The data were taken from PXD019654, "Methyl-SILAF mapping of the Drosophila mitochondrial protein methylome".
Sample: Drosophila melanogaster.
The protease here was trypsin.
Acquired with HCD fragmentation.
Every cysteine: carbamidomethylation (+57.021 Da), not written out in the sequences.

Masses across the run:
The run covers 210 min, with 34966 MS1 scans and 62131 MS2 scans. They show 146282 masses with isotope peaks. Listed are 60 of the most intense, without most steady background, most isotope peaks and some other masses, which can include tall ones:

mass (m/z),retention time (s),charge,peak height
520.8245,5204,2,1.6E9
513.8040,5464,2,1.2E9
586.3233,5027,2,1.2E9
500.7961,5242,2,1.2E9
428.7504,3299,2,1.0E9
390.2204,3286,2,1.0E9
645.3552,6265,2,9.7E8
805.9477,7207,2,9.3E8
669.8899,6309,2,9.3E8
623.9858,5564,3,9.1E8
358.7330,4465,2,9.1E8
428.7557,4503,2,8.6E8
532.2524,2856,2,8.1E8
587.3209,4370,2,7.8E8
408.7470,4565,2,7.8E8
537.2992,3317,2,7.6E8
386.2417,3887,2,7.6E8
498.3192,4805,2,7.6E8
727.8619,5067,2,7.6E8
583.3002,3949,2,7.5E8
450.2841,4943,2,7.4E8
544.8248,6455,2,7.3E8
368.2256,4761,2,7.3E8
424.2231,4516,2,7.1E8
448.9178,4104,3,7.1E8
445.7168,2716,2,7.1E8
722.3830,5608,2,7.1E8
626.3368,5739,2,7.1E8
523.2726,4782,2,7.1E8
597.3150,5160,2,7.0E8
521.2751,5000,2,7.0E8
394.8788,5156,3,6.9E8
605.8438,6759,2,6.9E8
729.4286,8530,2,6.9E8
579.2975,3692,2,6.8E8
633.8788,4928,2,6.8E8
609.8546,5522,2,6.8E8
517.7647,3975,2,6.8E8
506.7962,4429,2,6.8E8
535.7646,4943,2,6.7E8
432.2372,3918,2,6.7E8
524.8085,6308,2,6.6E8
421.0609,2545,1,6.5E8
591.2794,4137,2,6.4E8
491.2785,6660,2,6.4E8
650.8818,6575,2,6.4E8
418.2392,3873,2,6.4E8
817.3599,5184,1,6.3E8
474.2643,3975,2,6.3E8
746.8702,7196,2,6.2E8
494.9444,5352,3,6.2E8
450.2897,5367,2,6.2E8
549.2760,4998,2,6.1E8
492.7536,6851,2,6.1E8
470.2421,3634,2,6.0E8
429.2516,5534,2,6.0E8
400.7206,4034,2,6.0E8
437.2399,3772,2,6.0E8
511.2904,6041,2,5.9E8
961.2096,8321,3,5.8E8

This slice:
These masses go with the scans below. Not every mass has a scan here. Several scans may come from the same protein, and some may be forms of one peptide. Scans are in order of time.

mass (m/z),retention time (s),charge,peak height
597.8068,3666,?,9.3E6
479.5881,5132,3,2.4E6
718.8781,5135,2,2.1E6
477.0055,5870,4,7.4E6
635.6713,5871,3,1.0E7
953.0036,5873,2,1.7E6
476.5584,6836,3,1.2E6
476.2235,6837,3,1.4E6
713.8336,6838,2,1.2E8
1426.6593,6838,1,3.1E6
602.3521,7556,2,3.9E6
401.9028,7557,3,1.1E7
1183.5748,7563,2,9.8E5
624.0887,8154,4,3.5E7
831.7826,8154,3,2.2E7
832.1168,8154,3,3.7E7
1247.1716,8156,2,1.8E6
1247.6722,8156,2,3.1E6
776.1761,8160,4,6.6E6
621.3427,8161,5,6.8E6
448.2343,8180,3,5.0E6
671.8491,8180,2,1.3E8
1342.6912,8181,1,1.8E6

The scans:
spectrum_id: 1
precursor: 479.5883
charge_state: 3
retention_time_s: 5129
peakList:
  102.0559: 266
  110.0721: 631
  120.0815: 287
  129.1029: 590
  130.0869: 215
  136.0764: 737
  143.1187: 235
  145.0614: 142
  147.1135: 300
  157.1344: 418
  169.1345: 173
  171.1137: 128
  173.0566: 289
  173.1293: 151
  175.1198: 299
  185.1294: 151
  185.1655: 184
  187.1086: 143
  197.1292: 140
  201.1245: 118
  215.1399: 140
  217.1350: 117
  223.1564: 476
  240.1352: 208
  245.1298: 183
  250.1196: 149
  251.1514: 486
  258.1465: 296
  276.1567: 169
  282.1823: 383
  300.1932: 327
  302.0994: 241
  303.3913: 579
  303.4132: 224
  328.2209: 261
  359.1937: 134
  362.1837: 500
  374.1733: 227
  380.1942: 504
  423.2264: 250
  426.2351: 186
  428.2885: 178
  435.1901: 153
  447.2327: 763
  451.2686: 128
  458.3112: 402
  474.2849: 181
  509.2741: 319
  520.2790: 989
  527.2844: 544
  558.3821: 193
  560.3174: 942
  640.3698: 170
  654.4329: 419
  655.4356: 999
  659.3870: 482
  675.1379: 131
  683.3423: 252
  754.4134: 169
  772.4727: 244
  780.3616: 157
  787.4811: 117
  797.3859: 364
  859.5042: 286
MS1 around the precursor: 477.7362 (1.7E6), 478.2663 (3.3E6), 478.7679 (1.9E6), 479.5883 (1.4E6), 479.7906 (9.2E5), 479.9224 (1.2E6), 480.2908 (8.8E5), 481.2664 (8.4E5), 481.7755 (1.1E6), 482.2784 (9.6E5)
Match: KEPATINYPFEK
Match probability: 0.99
Close rivals: -
Peak identities:
ion	m/z
immonium E	102.0559
immonium F	120.0815
y1-H2O	129.1029
y1-NH3	130.0869
immonium Y	136.0764
y1	147.1135
b2-H2O	240.1352
b2	258.1465
y2	276.1567
PFE internal	374.1733
y3	423.2264
b4	426.2351
b5-H2O	509.2741
y4	520.2790
b5	527.2844
b6	640.3698
y5	683.3423
b7	754.4134
y6-NH3	780.3616
y6	797.3859

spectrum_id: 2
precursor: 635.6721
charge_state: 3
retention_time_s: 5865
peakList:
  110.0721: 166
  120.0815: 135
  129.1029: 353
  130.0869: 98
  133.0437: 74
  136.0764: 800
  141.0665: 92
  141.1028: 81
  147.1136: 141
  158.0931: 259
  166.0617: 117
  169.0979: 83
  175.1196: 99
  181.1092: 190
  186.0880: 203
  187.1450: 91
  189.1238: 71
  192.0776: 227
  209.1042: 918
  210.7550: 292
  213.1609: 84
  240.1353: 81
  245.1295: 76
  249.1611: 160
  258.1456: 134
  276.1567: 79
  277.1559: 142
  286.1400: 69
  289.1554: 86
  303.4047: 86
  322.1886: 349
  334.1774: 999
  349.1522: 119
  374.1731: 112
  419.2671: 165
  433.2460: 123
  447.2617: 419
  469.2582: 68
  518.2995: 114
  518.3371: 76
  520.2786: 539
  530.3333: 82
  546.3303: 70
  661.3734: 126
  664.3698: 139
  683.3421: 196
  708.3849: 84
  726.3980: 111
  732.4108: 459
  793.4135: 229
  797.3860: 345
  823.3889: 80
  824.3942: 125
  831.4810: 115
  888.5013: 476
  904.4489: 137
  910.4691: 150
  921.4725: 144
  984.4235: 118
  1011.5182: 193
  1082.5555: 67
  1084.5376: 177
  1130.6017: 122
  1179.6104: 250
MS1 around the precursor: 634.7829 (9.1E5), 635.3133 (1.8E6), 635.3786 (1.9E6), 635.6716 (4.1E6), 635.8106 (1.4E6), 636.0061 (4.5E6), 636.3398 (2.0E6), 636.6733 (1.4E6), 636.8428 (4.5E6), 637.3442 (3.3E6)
Against scan 1, the neutral mass is about 468.25 Da heavier. The peaks in common include scan 1's y1, y2, y4, y5 and y6. Moved by the same mass: that scan's b2 to 726.3980 (b6 here).
Match: AHIFKEPATINYPFEK
Match probability: 0.99
Close rivals: -
Peak identities:
ion	m/z
immonium H	110.0721
immonium F	120.0815
y1-H2O	129.1029
y1-NH3	130.0869
immonium Y	136.0764
y1	147.1136
a2	181.1092
b2	209.1042
y2-H2O	258.1456
y2	276.1567
b3	322.1886
PFE internal	374.1731
b4	469.2582
IFKE internal	518.2995
y4	520.2786
y5	683.3421
b6-H2O	708.3849
b6	726.3980
y6	797.3860
y7	910.4691
y8	1011.5182
y9	1082.5555
y10	1179.6104

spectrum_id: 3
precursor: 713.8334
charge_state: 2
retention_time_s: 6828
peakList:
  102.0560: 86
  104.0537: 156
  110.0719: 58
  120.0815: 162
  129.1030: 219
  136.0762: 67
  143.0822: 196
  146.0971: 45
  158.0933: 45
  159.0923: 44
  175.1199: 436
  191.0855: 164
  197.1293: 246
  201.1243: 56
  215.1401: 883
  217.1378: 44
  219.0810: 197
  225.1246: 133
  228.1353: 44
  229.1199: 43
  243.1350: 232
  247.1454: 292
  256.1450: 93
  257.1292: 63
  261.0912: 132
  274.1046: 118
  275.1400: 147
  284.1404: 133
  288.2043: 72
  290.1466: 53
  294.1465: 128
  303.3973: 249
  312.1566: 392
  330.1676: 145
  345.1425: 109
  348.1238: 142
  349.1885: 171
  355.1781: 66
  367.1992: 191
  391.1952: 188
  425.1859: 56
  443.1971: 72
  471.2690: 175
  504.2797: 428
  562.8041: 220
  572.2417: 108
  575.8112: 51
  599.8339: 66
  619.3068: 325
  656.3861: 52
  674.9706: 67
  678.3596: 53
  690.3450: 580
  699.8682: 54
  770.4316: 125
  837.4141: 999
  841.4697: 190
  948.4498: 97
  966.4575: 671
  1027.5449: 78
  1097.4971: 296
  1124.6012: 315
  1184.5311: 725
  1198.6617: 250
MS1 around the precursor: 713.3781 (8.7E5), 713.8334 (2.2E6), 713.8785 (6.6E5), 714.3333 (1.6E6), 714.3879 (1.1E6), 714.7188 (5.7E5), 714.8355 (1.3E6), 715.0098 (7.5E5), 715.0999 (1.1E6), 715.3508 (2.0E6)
Match: ELSMEFADITDR
Match probability: 0.99
Close rivals: -
Peak identities:
ion	m/z
a1	102.0560
immonium M	104.0537
immonium F	120.0815
y1-NH3	158.0933
y1	175.1199
SM-CO internal	191.0855
LS internal	201.1243
a2	215.1401
SM internal	219.0810
b2-H2O	225.1246
DI internal	229.1199
b2	243.1350
ME internal	261.0912
y2	290.1466
b3-H2O	312.1566
b3	330.1676
SME internal	348.1238
y3	391.1952
b4-H2O	443.1971
y4	504.2797
b5-H2O	572.2417
y5	619.3068
y6	690.3450
y7	837.4141
y8-H2O	948.4498
y8	966.4575
y9	1097.4971
y10	1184.5311

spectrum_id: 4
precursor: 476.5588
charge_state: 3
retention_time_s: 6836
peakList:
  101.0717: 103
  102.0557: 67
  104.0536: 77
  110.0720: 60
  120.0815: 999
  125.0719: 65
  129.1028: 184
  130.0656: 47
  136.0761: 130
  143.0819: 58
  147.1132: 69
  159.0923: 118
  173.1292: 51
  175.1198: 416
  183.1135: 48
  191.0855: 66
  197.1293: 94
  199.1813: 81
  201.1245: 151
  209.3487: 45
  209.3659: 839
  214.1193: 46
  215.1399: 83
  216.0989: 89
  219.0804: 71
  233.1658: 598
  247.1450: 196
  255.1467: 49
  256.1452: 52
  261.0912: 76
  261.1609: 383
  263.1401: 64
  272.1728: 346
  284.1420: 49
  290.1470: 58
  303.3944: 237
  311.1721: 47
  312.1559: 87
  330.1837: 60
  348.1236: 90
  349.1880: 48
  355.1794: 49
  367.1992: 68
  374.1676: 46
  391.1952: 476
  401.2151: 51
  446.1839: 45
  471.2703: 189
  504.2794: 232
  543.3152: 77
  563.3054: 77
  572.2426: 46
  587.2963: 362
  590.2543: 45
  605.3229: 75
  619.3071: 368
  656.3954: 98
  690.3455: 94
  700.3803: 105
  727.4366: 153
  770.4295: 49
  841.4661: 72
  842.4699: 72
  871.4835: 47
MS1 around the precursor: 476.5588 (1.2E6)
Match: ELSMEFADITDR as its M+1 isotope
Match probability: 0.99
Close rivals: -
Peak identities:
ion	m/z
a1	102.0557
immonium M	104.0536
immonium F	120.0815
y1	175.1198
a2	215.1399
y2	290.1470
b3-H2O	312.1559
SME internal	348.1236
y3-NH3	374.1676
y3	391.1952
y4	504.2794
b5-H2O	572.2426
b5	590.2543
y5	619.3071
y6	690.3455

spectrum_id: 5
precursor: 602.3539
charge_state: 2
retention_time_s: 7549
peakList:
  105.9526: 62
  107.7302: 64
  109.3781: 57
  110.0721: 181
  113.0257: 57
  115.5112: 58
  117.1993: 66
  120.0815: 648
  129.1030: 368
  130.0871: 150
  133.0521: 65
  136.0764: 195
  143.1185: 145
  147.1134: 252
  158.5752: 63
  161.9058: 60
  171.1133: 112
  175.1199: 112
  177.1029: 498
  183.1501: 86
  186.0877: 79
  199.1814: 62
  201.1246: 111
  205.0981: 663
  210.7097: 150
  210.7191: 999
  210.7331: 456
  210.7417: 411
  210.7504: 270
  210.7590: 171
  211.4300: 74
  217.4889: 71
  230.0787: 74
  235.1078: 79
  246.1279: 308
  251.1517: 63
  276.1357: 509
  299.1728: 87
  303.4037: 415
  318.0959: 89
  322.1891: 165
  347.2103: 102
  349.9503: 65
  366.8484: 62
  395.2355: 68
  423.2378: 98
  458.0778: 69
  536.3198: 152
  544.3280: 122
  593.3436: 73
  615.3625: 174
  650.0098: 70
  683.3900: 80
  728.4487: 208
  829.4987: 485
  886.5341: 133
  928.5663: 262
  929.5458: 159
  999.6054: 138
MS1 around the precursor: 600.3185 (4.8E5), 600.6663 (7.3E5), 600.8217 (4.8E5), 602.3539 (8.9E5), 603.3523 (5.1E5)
Match: GFAVTLAHIFK
Match probability: 0.99
Close rivals: -
Peak identities:
ion	m/z
immonium H	110.0721
immonium F	120.0815
y1-H2O	129.1030
y1-NH3	130.0871
y1	147.1134
a2	177.1029
b2	205.0981
b3	276.1357
LAH internal	322.1891
TLAH internal	423.2378
y4	544.3280
precursor-H2O++	593.3436
y5	615.3625
y6	728.4487
y7	829.4987
y8	928.5663
y9	999.6054

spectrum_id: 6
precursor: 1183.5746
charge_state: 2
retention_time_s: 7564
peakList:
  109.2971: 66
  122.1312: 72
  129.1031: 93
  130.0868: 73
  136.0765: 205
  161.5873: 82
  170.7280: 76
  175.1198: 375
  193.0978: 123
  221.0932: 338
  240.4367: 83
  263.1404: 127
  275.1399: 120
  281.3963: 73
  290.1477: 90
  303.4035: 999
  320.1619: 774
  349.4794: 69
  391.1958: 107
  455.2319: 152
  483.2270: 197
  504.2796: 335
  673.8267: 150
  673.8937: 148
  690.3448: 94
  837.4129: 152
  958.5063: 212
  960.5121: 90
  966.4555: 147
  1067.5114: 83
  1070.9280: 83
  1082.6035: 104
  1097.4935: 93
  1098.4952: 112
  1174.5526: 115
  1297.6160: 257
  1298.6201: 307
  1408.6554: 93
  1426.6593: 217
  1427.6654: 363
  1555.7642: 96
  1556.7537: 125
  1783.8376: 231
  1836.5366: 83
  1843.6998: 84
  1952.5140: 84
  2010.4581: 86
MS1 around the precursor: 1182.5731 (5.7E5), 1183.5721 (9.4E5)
Match: GYVYVNNKELSMEFADITDR as its M+2 isotope
Match probability: 0.98
Close rivals: -
Peak identities:
ion	m/z
immonium Y	136.0765
y1	175.1198
a2	193.0978
b2	221.0932
YV internal	263.1404
y2	290.1477
b3	320.1619
y3	391.1958
a4	455.2319
b4	483.2270
y4	504.2796
y6	690.3448
y7	837.4129
y8	966.4555
b9	1067.5114
y9	1097.4935
y9 13C	1098.4952
y11	1297.6160
y11 13C	1298.6201
y12-H2O	1408.6554
y12	1426.6593
y12 13C	1427.6654

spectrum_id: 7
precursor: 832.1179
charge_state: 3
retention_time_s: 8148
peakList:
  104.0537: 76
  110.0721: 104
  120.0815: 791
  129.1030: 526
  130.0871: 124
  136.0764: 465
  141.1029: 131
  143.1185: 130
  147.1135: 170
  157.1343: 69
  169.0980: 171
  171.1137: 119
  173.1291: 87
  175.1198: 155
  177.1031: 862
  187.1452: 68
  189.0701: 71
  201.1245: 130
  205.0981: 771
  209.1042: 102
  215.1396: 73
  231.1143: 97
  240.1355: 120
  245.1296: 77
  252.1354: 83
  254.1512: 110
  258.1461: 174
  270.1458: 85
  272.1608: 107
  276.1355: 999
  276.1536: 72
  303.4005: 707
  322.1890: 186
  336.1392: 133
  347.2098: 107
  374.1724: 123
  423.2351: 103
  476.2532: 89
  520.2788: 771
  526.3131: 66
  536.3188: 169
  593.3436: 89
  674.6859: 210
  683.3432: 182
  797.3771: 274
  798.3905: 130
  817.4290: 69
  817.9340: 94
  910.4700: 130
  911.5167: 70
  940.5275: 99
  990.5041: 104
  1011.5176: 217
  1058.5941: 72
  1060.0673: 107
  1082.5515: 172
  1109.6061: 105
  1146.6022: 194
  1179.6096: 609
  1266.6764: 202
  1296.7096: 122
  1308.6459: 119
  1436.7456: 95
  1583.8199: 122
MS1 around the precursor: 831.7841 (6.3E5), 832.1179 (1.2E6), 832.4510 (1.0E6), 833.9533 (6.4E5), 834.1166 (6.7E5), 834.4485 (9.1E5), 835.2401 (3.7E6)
Match: GFAVTLAHIFKEPATINYPFEK as its M+1 isotope
Match probability: 0.99
Close rivals: -
Peak identities:
ion	m/z
immonium H	110.0721
immonium F	120.0815
y1-H2O	129.1030
y1-NH3	130.0871
immonium Y	136.0764
PA-CO internal	141.1029
AV-CO internal	143.1185
y1	147.1135
PA internal	169.0980
AV internal	171.1137
VT-CO internal	173.1291
a2	177.1031
TL-CO internal	187.1452
VT internal	201.1245
b2	205.0981
AH internal	209.1042
TL internal	215.1396
PF internal	245.1296
PAT-H2O internal	252.1354
AVT-H2O internal	254.1512
y2-H2O	258.1461
PAT internal	270.1458
AVT internal	272.1608
b3	276.1355
y2	276.1536
LAH internal	322.1890
PFE internal	374.1724
TLAH internal	423.2351
b5	476.2532
y4	520.2788
HIFK internal	526.3131
b11++	593.3436
y5	683.3432
y7	910.4700
y8	1011.5176
y18++	1060.0673
y9	1082.5515
y10	1179.6096
b12-H2O	1296.7096
y11	1308.6459
y12	1436.7456
y13	1583.8199

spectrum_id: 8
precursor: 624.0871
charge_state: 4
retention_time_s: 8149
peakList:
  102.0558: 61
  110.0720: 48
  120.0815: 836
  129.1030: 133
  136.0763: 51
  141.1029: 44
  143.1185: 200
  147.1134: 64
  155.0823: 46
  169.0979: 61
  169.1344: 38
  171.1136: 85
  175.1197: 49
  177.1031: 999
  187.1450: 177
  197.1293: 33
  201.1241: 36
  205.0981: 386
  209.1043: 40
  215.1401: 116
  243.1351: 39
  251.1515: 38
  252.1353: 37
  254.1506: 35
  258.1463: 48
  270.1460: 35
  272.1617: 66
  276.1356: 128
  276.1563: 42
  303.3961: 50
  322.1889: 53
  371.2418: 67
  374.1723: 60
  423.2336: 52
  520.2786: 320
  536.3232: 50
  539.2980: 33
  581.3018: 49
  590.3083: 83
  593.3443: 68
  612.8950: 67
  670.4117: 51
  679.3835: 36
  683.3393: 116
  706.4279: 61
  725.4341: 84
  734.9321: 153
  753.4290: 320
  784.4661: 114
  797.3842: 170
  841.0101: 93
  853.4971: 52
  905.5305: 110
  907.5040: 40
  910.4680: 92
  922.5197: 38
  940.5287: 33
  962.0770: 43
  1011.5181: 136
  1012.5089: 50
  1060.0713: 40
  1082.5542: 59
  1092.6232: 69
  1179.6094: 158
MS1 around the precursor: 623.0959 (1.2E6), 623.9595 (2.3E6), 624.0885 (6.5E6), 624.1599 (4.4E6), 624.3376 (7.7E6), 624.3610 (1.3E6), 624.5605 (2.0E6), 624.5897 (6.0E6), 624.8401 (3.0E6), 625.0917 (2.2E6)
Relative to scan 2, the neutral mass is about 588.32 Da heavier. The peaks in common include scan 2's y2, y4, y5, y6, y7, y8, y9 and y10.
Match: GFAVTLAHIFKEPATINYPFEK
Match probability: 0.99
Close rivals: -
Peak identities:
ion	m/z
immonium E	102.0558
immonium H	110.0720
immonium F	120.0815
y1-H2O	129.1030
immonium Y	136.0763
PA-CO internal	141.1029
AV-CO internal	143.1185
y1	147.1134
PA internal	169.0979
AV internal	171.1136
a2	177.1031
TL-CO internal	187.1450
TL-H2O internal	197.1293
VT internal	201.1241
b2	205.0981
AH internal	209.1043
TL internal	215.1401
HI internal	251.1515
PAT-H2O internal	252.1353
AVT-H2O internal	254.1506
y2-H2O	258.1463
PAT internal	270.1460
AVT internal	272.1617
b3	276.1356
y2	276.1563
LAH internal	322.1889
PFE internal	374.1723
TLAH internal	423.2336
y4	520.2786
y10-H2O++	581.3018
y10++	590.3083
b11++	593.3443
y5	683.3393
y6	797.3842
y7	910.4680
y8	1011.5181
y18++	1060.0713
y9	1082.5542
y10	1179.6094

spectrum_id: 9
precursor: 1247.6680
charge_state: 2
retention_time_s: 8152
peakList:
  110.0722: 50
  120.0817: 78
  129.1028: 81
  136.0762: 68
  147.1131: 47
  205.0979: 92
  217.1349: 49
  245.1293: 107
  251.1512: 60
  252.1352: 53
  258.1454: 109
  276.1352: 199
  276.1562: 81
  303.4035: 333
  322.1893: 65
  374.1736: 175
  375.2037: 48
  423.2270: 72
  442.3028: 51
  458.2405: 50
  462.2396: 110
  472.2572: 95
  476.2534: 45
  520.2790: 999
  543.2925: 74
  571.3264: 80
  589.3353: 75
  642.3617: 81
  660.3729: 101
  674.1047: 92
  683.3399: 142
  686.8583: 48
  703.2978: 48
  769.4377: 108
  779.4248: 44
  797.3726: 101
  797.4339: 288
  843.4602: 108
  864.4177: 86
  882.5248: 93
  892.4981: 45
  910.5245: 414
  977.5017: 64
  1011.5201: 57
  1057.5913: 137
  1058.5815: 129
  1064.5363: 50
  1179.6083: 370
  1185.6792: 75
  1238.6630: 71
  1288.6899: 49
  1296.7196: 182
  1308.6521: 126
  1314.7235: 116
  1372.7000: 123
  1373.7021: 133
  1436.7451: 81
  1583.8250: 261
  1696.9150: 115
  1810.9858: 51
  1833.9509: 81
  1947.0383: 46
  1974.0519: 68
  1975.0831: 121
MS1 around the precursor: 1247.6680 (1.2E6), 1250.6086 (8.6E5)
Match: GFAVTLAHIFKEPATINYPFEK as its M+1 isotope
Match probability: 0.99
Close rivals: -
Peak identities:
ion	m/z
immonium H	110.0722
immonium F	120.0817
y1-H2O	129.1028
immonium Y	136.0762
y1	147.1131
b2	205.0979
PF-CO internal	217.1349
PF internal	245.1293
HI internal	251.1512
y2-H2O	258.1454
b3	276.1352
y2	276.1562
LAH internal	322.1893
PFE internal	374.1736
b4	375.2037
y3	423.2270
b5-H2O	458.2405
b5	476.2534
y4	520.2790
b6-H2O	571.3264
b6	589.3353
b7-H2O	642.3617
b7	660.3729
y5	683.3399
a8	769.4377
b8-H2O	779.4248
b8	797.4339
a9	882.5248
b9-H2O	892.4981
b9	910.5245
y8	1011.5201
b10	1057.5913
y9-H2O	1064.5363
y10	1179.6083
b11	1185.6792
precursor-NH3++	1238.6630
b12-H2O	1296.7196
y11	1308.6521
b12	1314.7235
y12	1436.7451
y13	1583.8250
b17	1810.9858
y15	1833.9509
b18	1974.0519

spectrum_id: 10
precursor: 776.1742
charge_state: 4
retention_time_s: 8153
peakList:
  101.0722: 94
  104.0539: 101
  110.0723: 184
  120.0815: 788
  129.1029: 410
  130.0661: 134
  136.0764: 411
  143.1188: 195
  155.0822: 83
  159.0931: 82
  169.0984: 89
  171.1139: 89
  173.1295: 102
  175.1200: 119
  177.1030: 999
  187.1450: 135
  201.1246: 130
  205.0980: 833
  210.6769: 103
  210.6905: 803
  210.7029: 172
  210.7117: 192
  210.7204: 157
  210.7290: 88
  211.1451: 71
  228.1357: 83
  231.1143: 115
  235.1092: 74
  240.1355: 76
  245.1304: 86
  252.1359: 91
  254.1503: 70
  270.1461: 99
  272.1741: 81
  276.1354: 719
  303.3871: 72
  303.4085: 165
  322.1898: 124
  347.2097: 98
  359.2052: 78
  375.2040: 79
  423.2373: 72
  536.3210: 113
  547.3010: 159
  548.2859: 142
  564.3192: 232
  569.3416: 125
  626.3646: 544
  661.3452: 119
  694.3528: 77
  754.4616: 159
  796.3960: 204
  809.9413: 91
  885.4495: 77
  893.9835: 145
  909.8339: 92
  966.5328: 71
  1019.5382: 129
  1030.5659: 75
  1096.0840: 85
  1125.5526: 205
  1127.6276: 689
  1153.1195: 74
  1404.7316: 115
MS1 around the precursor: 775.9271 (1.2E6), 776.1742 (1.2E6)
Match: GFAVTLAHIFKEPATINYPFEKGPLSPR as its M+1 isotope
Match probability: 0.99
Close rivals: -
Peak identities:
ion	m/z
immonium H	110.0723
immonium F	120.0815
immonium Y	136.0764
AV-CO internal	143.1188
GP internal	155.0822
PA internal	169.0984
AV internal	171.1139
VT-CO internal	173.1295
y1	175.1200
a2	177.1030
VT internal	201.1246
b2	205.0980
PL internal	211.1451
y4-NH3++	228.1357
PF internal	245.1304
PAT-H2O internal	252.1359
PAT internal	270.1461
y2	272.1741
b3	276.1354
LAH internal	322.1898
a4	347.2097
y3	359.2052
b4	375.2040
TLAH internal	423.2373
y10++	564.3192
y5	569.3416
y6	626.3646
y12-NH3++	694.3528
y7	754.4616
y14++	809.9413
y16++	893.9835
y9	1030.5659
y19++	1096.0840
y10	1127.6276
y12	1404.7316

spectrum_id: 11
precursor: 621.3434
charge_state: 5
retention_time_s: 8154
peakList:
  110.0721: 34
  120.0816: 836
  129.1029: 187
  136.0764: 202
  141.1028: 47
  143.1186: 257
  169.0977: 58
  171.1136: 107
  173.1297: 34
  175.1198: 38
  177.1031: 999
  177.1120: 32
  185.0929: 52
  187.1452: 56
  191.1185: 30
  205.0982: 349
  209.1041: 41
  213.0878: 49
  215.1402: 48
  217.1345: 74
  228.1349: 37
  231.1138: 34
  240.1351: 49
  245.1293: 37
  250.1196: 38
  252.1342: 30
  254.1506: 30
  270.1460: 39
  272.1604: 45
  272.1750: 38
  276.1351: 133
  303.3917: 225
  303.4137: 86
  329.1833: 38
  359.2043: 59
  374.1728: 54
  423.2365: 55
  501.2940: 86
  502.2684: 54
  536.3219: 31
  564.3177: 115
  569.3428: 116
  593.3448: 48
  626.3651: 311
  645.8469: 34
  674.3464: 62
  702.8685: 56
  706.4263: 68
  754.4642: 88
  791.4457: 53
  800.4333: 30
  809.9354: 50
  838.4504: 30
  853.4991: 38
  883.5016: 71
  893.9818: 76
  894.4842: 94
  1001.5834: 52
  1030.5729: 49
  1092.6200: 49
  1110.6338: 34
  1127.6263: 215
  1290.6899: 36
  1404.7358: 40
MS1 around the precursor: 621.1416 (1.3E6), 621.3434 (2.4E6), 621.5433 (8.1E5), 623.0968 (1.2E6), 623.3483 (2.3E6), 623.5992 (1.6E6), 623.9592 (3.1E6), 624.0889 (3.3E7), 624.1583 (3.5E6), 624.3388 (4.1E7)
Match: GFAVTLAHIFKEPATINYPFEKGPLSPR as its M+2 isotope
Match probability: 0.99
Close rivals: -
Peak identities:
ion	m/z
immonium H	110.0721
immonium F	120.0816
immonium Y	136.0764
PA-CO internal	141.1028
AV-CO internal	143.1186
PA internal	169.0977
AV internal	171.1136
y1	175.1198
a2	177.1031
SP internal	185.0929
TL-CO internal	187.1452
b2	205.0982
AH internal	209.1041
TL internal	215.1402
PF-CO internal	217.1345
y4-NH3++	228.1349
PF internal	245.1293
PAT-H2O internal	252.1342
AVT-H2O internal	254.1506
PAT internal	270.1460
AVT internal	272.1604
y2	272.1750
b3	276.1351
TIN internal	329.1833
y3	359.2043
PFE internal	374.1728
TLAH internal	423.2365
FKEP internal	502.2684
y10++	564.3177
y5	569.3428
b11++	593.3448
y6	626.3651
y11++	645.8469
y12++	702.8685
y7	754.4642
y14++	809.9354
y8	883.5016
y16++	893.9818
y16++ 13C	894.4842
y9	1030.5729
y10	1127.6263
y11	1290.6899
y12	1404.7358

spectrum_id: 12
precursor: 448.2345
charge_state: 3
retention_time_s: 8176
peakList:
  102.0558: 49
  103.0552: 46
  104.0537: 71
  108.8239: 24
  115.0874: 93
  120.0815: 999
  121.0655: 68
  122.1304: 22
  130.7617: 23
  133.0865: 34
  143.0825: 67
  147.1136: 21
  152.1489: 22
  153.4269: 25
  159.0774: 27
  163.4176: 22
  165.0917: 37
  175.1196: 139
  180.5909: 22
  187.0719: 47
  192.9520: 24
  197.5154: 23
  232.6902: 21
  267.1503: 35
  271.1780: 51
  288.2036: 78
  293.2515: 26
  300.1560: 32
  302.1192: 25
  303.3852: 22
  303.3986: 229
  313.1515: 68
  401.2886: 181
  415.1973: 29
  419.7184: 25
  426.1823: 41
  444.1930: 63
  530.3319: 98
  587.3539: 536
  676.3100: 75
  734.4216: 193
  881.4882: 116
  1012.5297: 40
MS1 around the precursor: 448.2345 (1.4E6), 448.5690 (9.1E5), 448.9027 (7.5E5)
Match: AASTMFFGELLR
Match probability: 0.99
Close rivals: -
Peak identities:
ion	m/z
immonium E	102.0558
immonium M	104.0537
a2	115.0874
immonium F	120.0815
b2	143.0825
AS internal	159.0774
y1	175.1196
GE internal	187.0719
y2-NH3	271.1780
y2	288.2036
GEL internal	300.1560
b4-H2O	313.1515
y3	401.2886
b5-H2O	444.1930
y4	530.3319
y5	587.3539
y6	734.4216
y7	881.4882
y8	1012.5297

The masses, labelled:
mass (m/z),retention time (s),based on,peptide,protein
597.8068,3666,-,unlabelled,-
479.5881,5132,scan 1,KEPATINYPFEK,ND-23
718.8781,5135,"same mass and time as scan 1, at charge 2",KEPATINYPFEK,ND-23
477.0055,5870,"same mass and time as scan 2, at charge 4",AHIFKEPATINYPFEK,ND-23
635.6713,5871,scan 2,AHIFKEPATINYPFEK,ND-23
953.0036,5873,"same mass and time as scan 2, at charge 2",AHIFKEPATINYPFEK,ND-23
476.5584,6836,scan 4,ELSMEFADITDR as its M+1 isotope,ND-23
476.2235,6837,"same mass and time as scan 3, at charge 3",ELSMEFADITDR,ND-23
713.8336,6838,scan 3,ELSMEFADITDR,ND-23
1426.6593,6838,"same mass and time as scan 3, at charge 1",ELSMEFADITDR,ND-23
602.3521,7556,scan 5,GFAVTLAHIFK,ND-23
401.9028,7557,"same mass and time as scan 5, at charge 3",GFAVTLAHIFK,ND-23
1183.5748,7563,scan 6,GYVYVNNKELSMEFADITDR as its M+2 isotope,ND-23
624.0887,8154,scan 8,GFAVTLAHIFKEPATINYPFEK,ND-23
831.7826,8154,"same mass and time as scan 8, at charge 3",GFAVTLAHIFKEPATINYPFEK,ND-23
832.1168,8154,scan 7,GFAVTLAHIFKEPATINYPFEK as its M+1 isotope,ND-23
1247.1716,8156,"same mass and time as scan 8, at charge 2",GFAVTLAHIFKEPATINYPFEK,ND-23
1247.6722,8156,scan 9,GFAVTLAHIFKEPATINYPFEK as its M+1 isotope,ND-23
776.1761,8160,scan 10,GFAVTLAHIFKEPATINYPFEKGPLSPR as its M+1 isotope,ND-23
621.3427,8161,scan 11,GFAVTLAHIFKEPATINYPFEKGPLSPR as its M+2 isotope,ND-23
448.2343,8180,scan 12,AASTMFFGELLR,ND-23
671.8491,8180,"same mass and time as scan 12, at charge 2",AASTMFFGELLR,ND-23
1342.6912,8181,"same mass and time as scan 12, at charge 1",AASTMFFGELLR,ND-23

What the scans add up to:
- Scans 1, 2, 3, 4, 5, 6, 7, 8, 9, 10, 11 and 12: 8 peptides of NADH dehydrogenase (ubiquinone) 23 kDa subunit (ND-23, Q9VF27). These scans cover residues 42-101 of its 217 residues.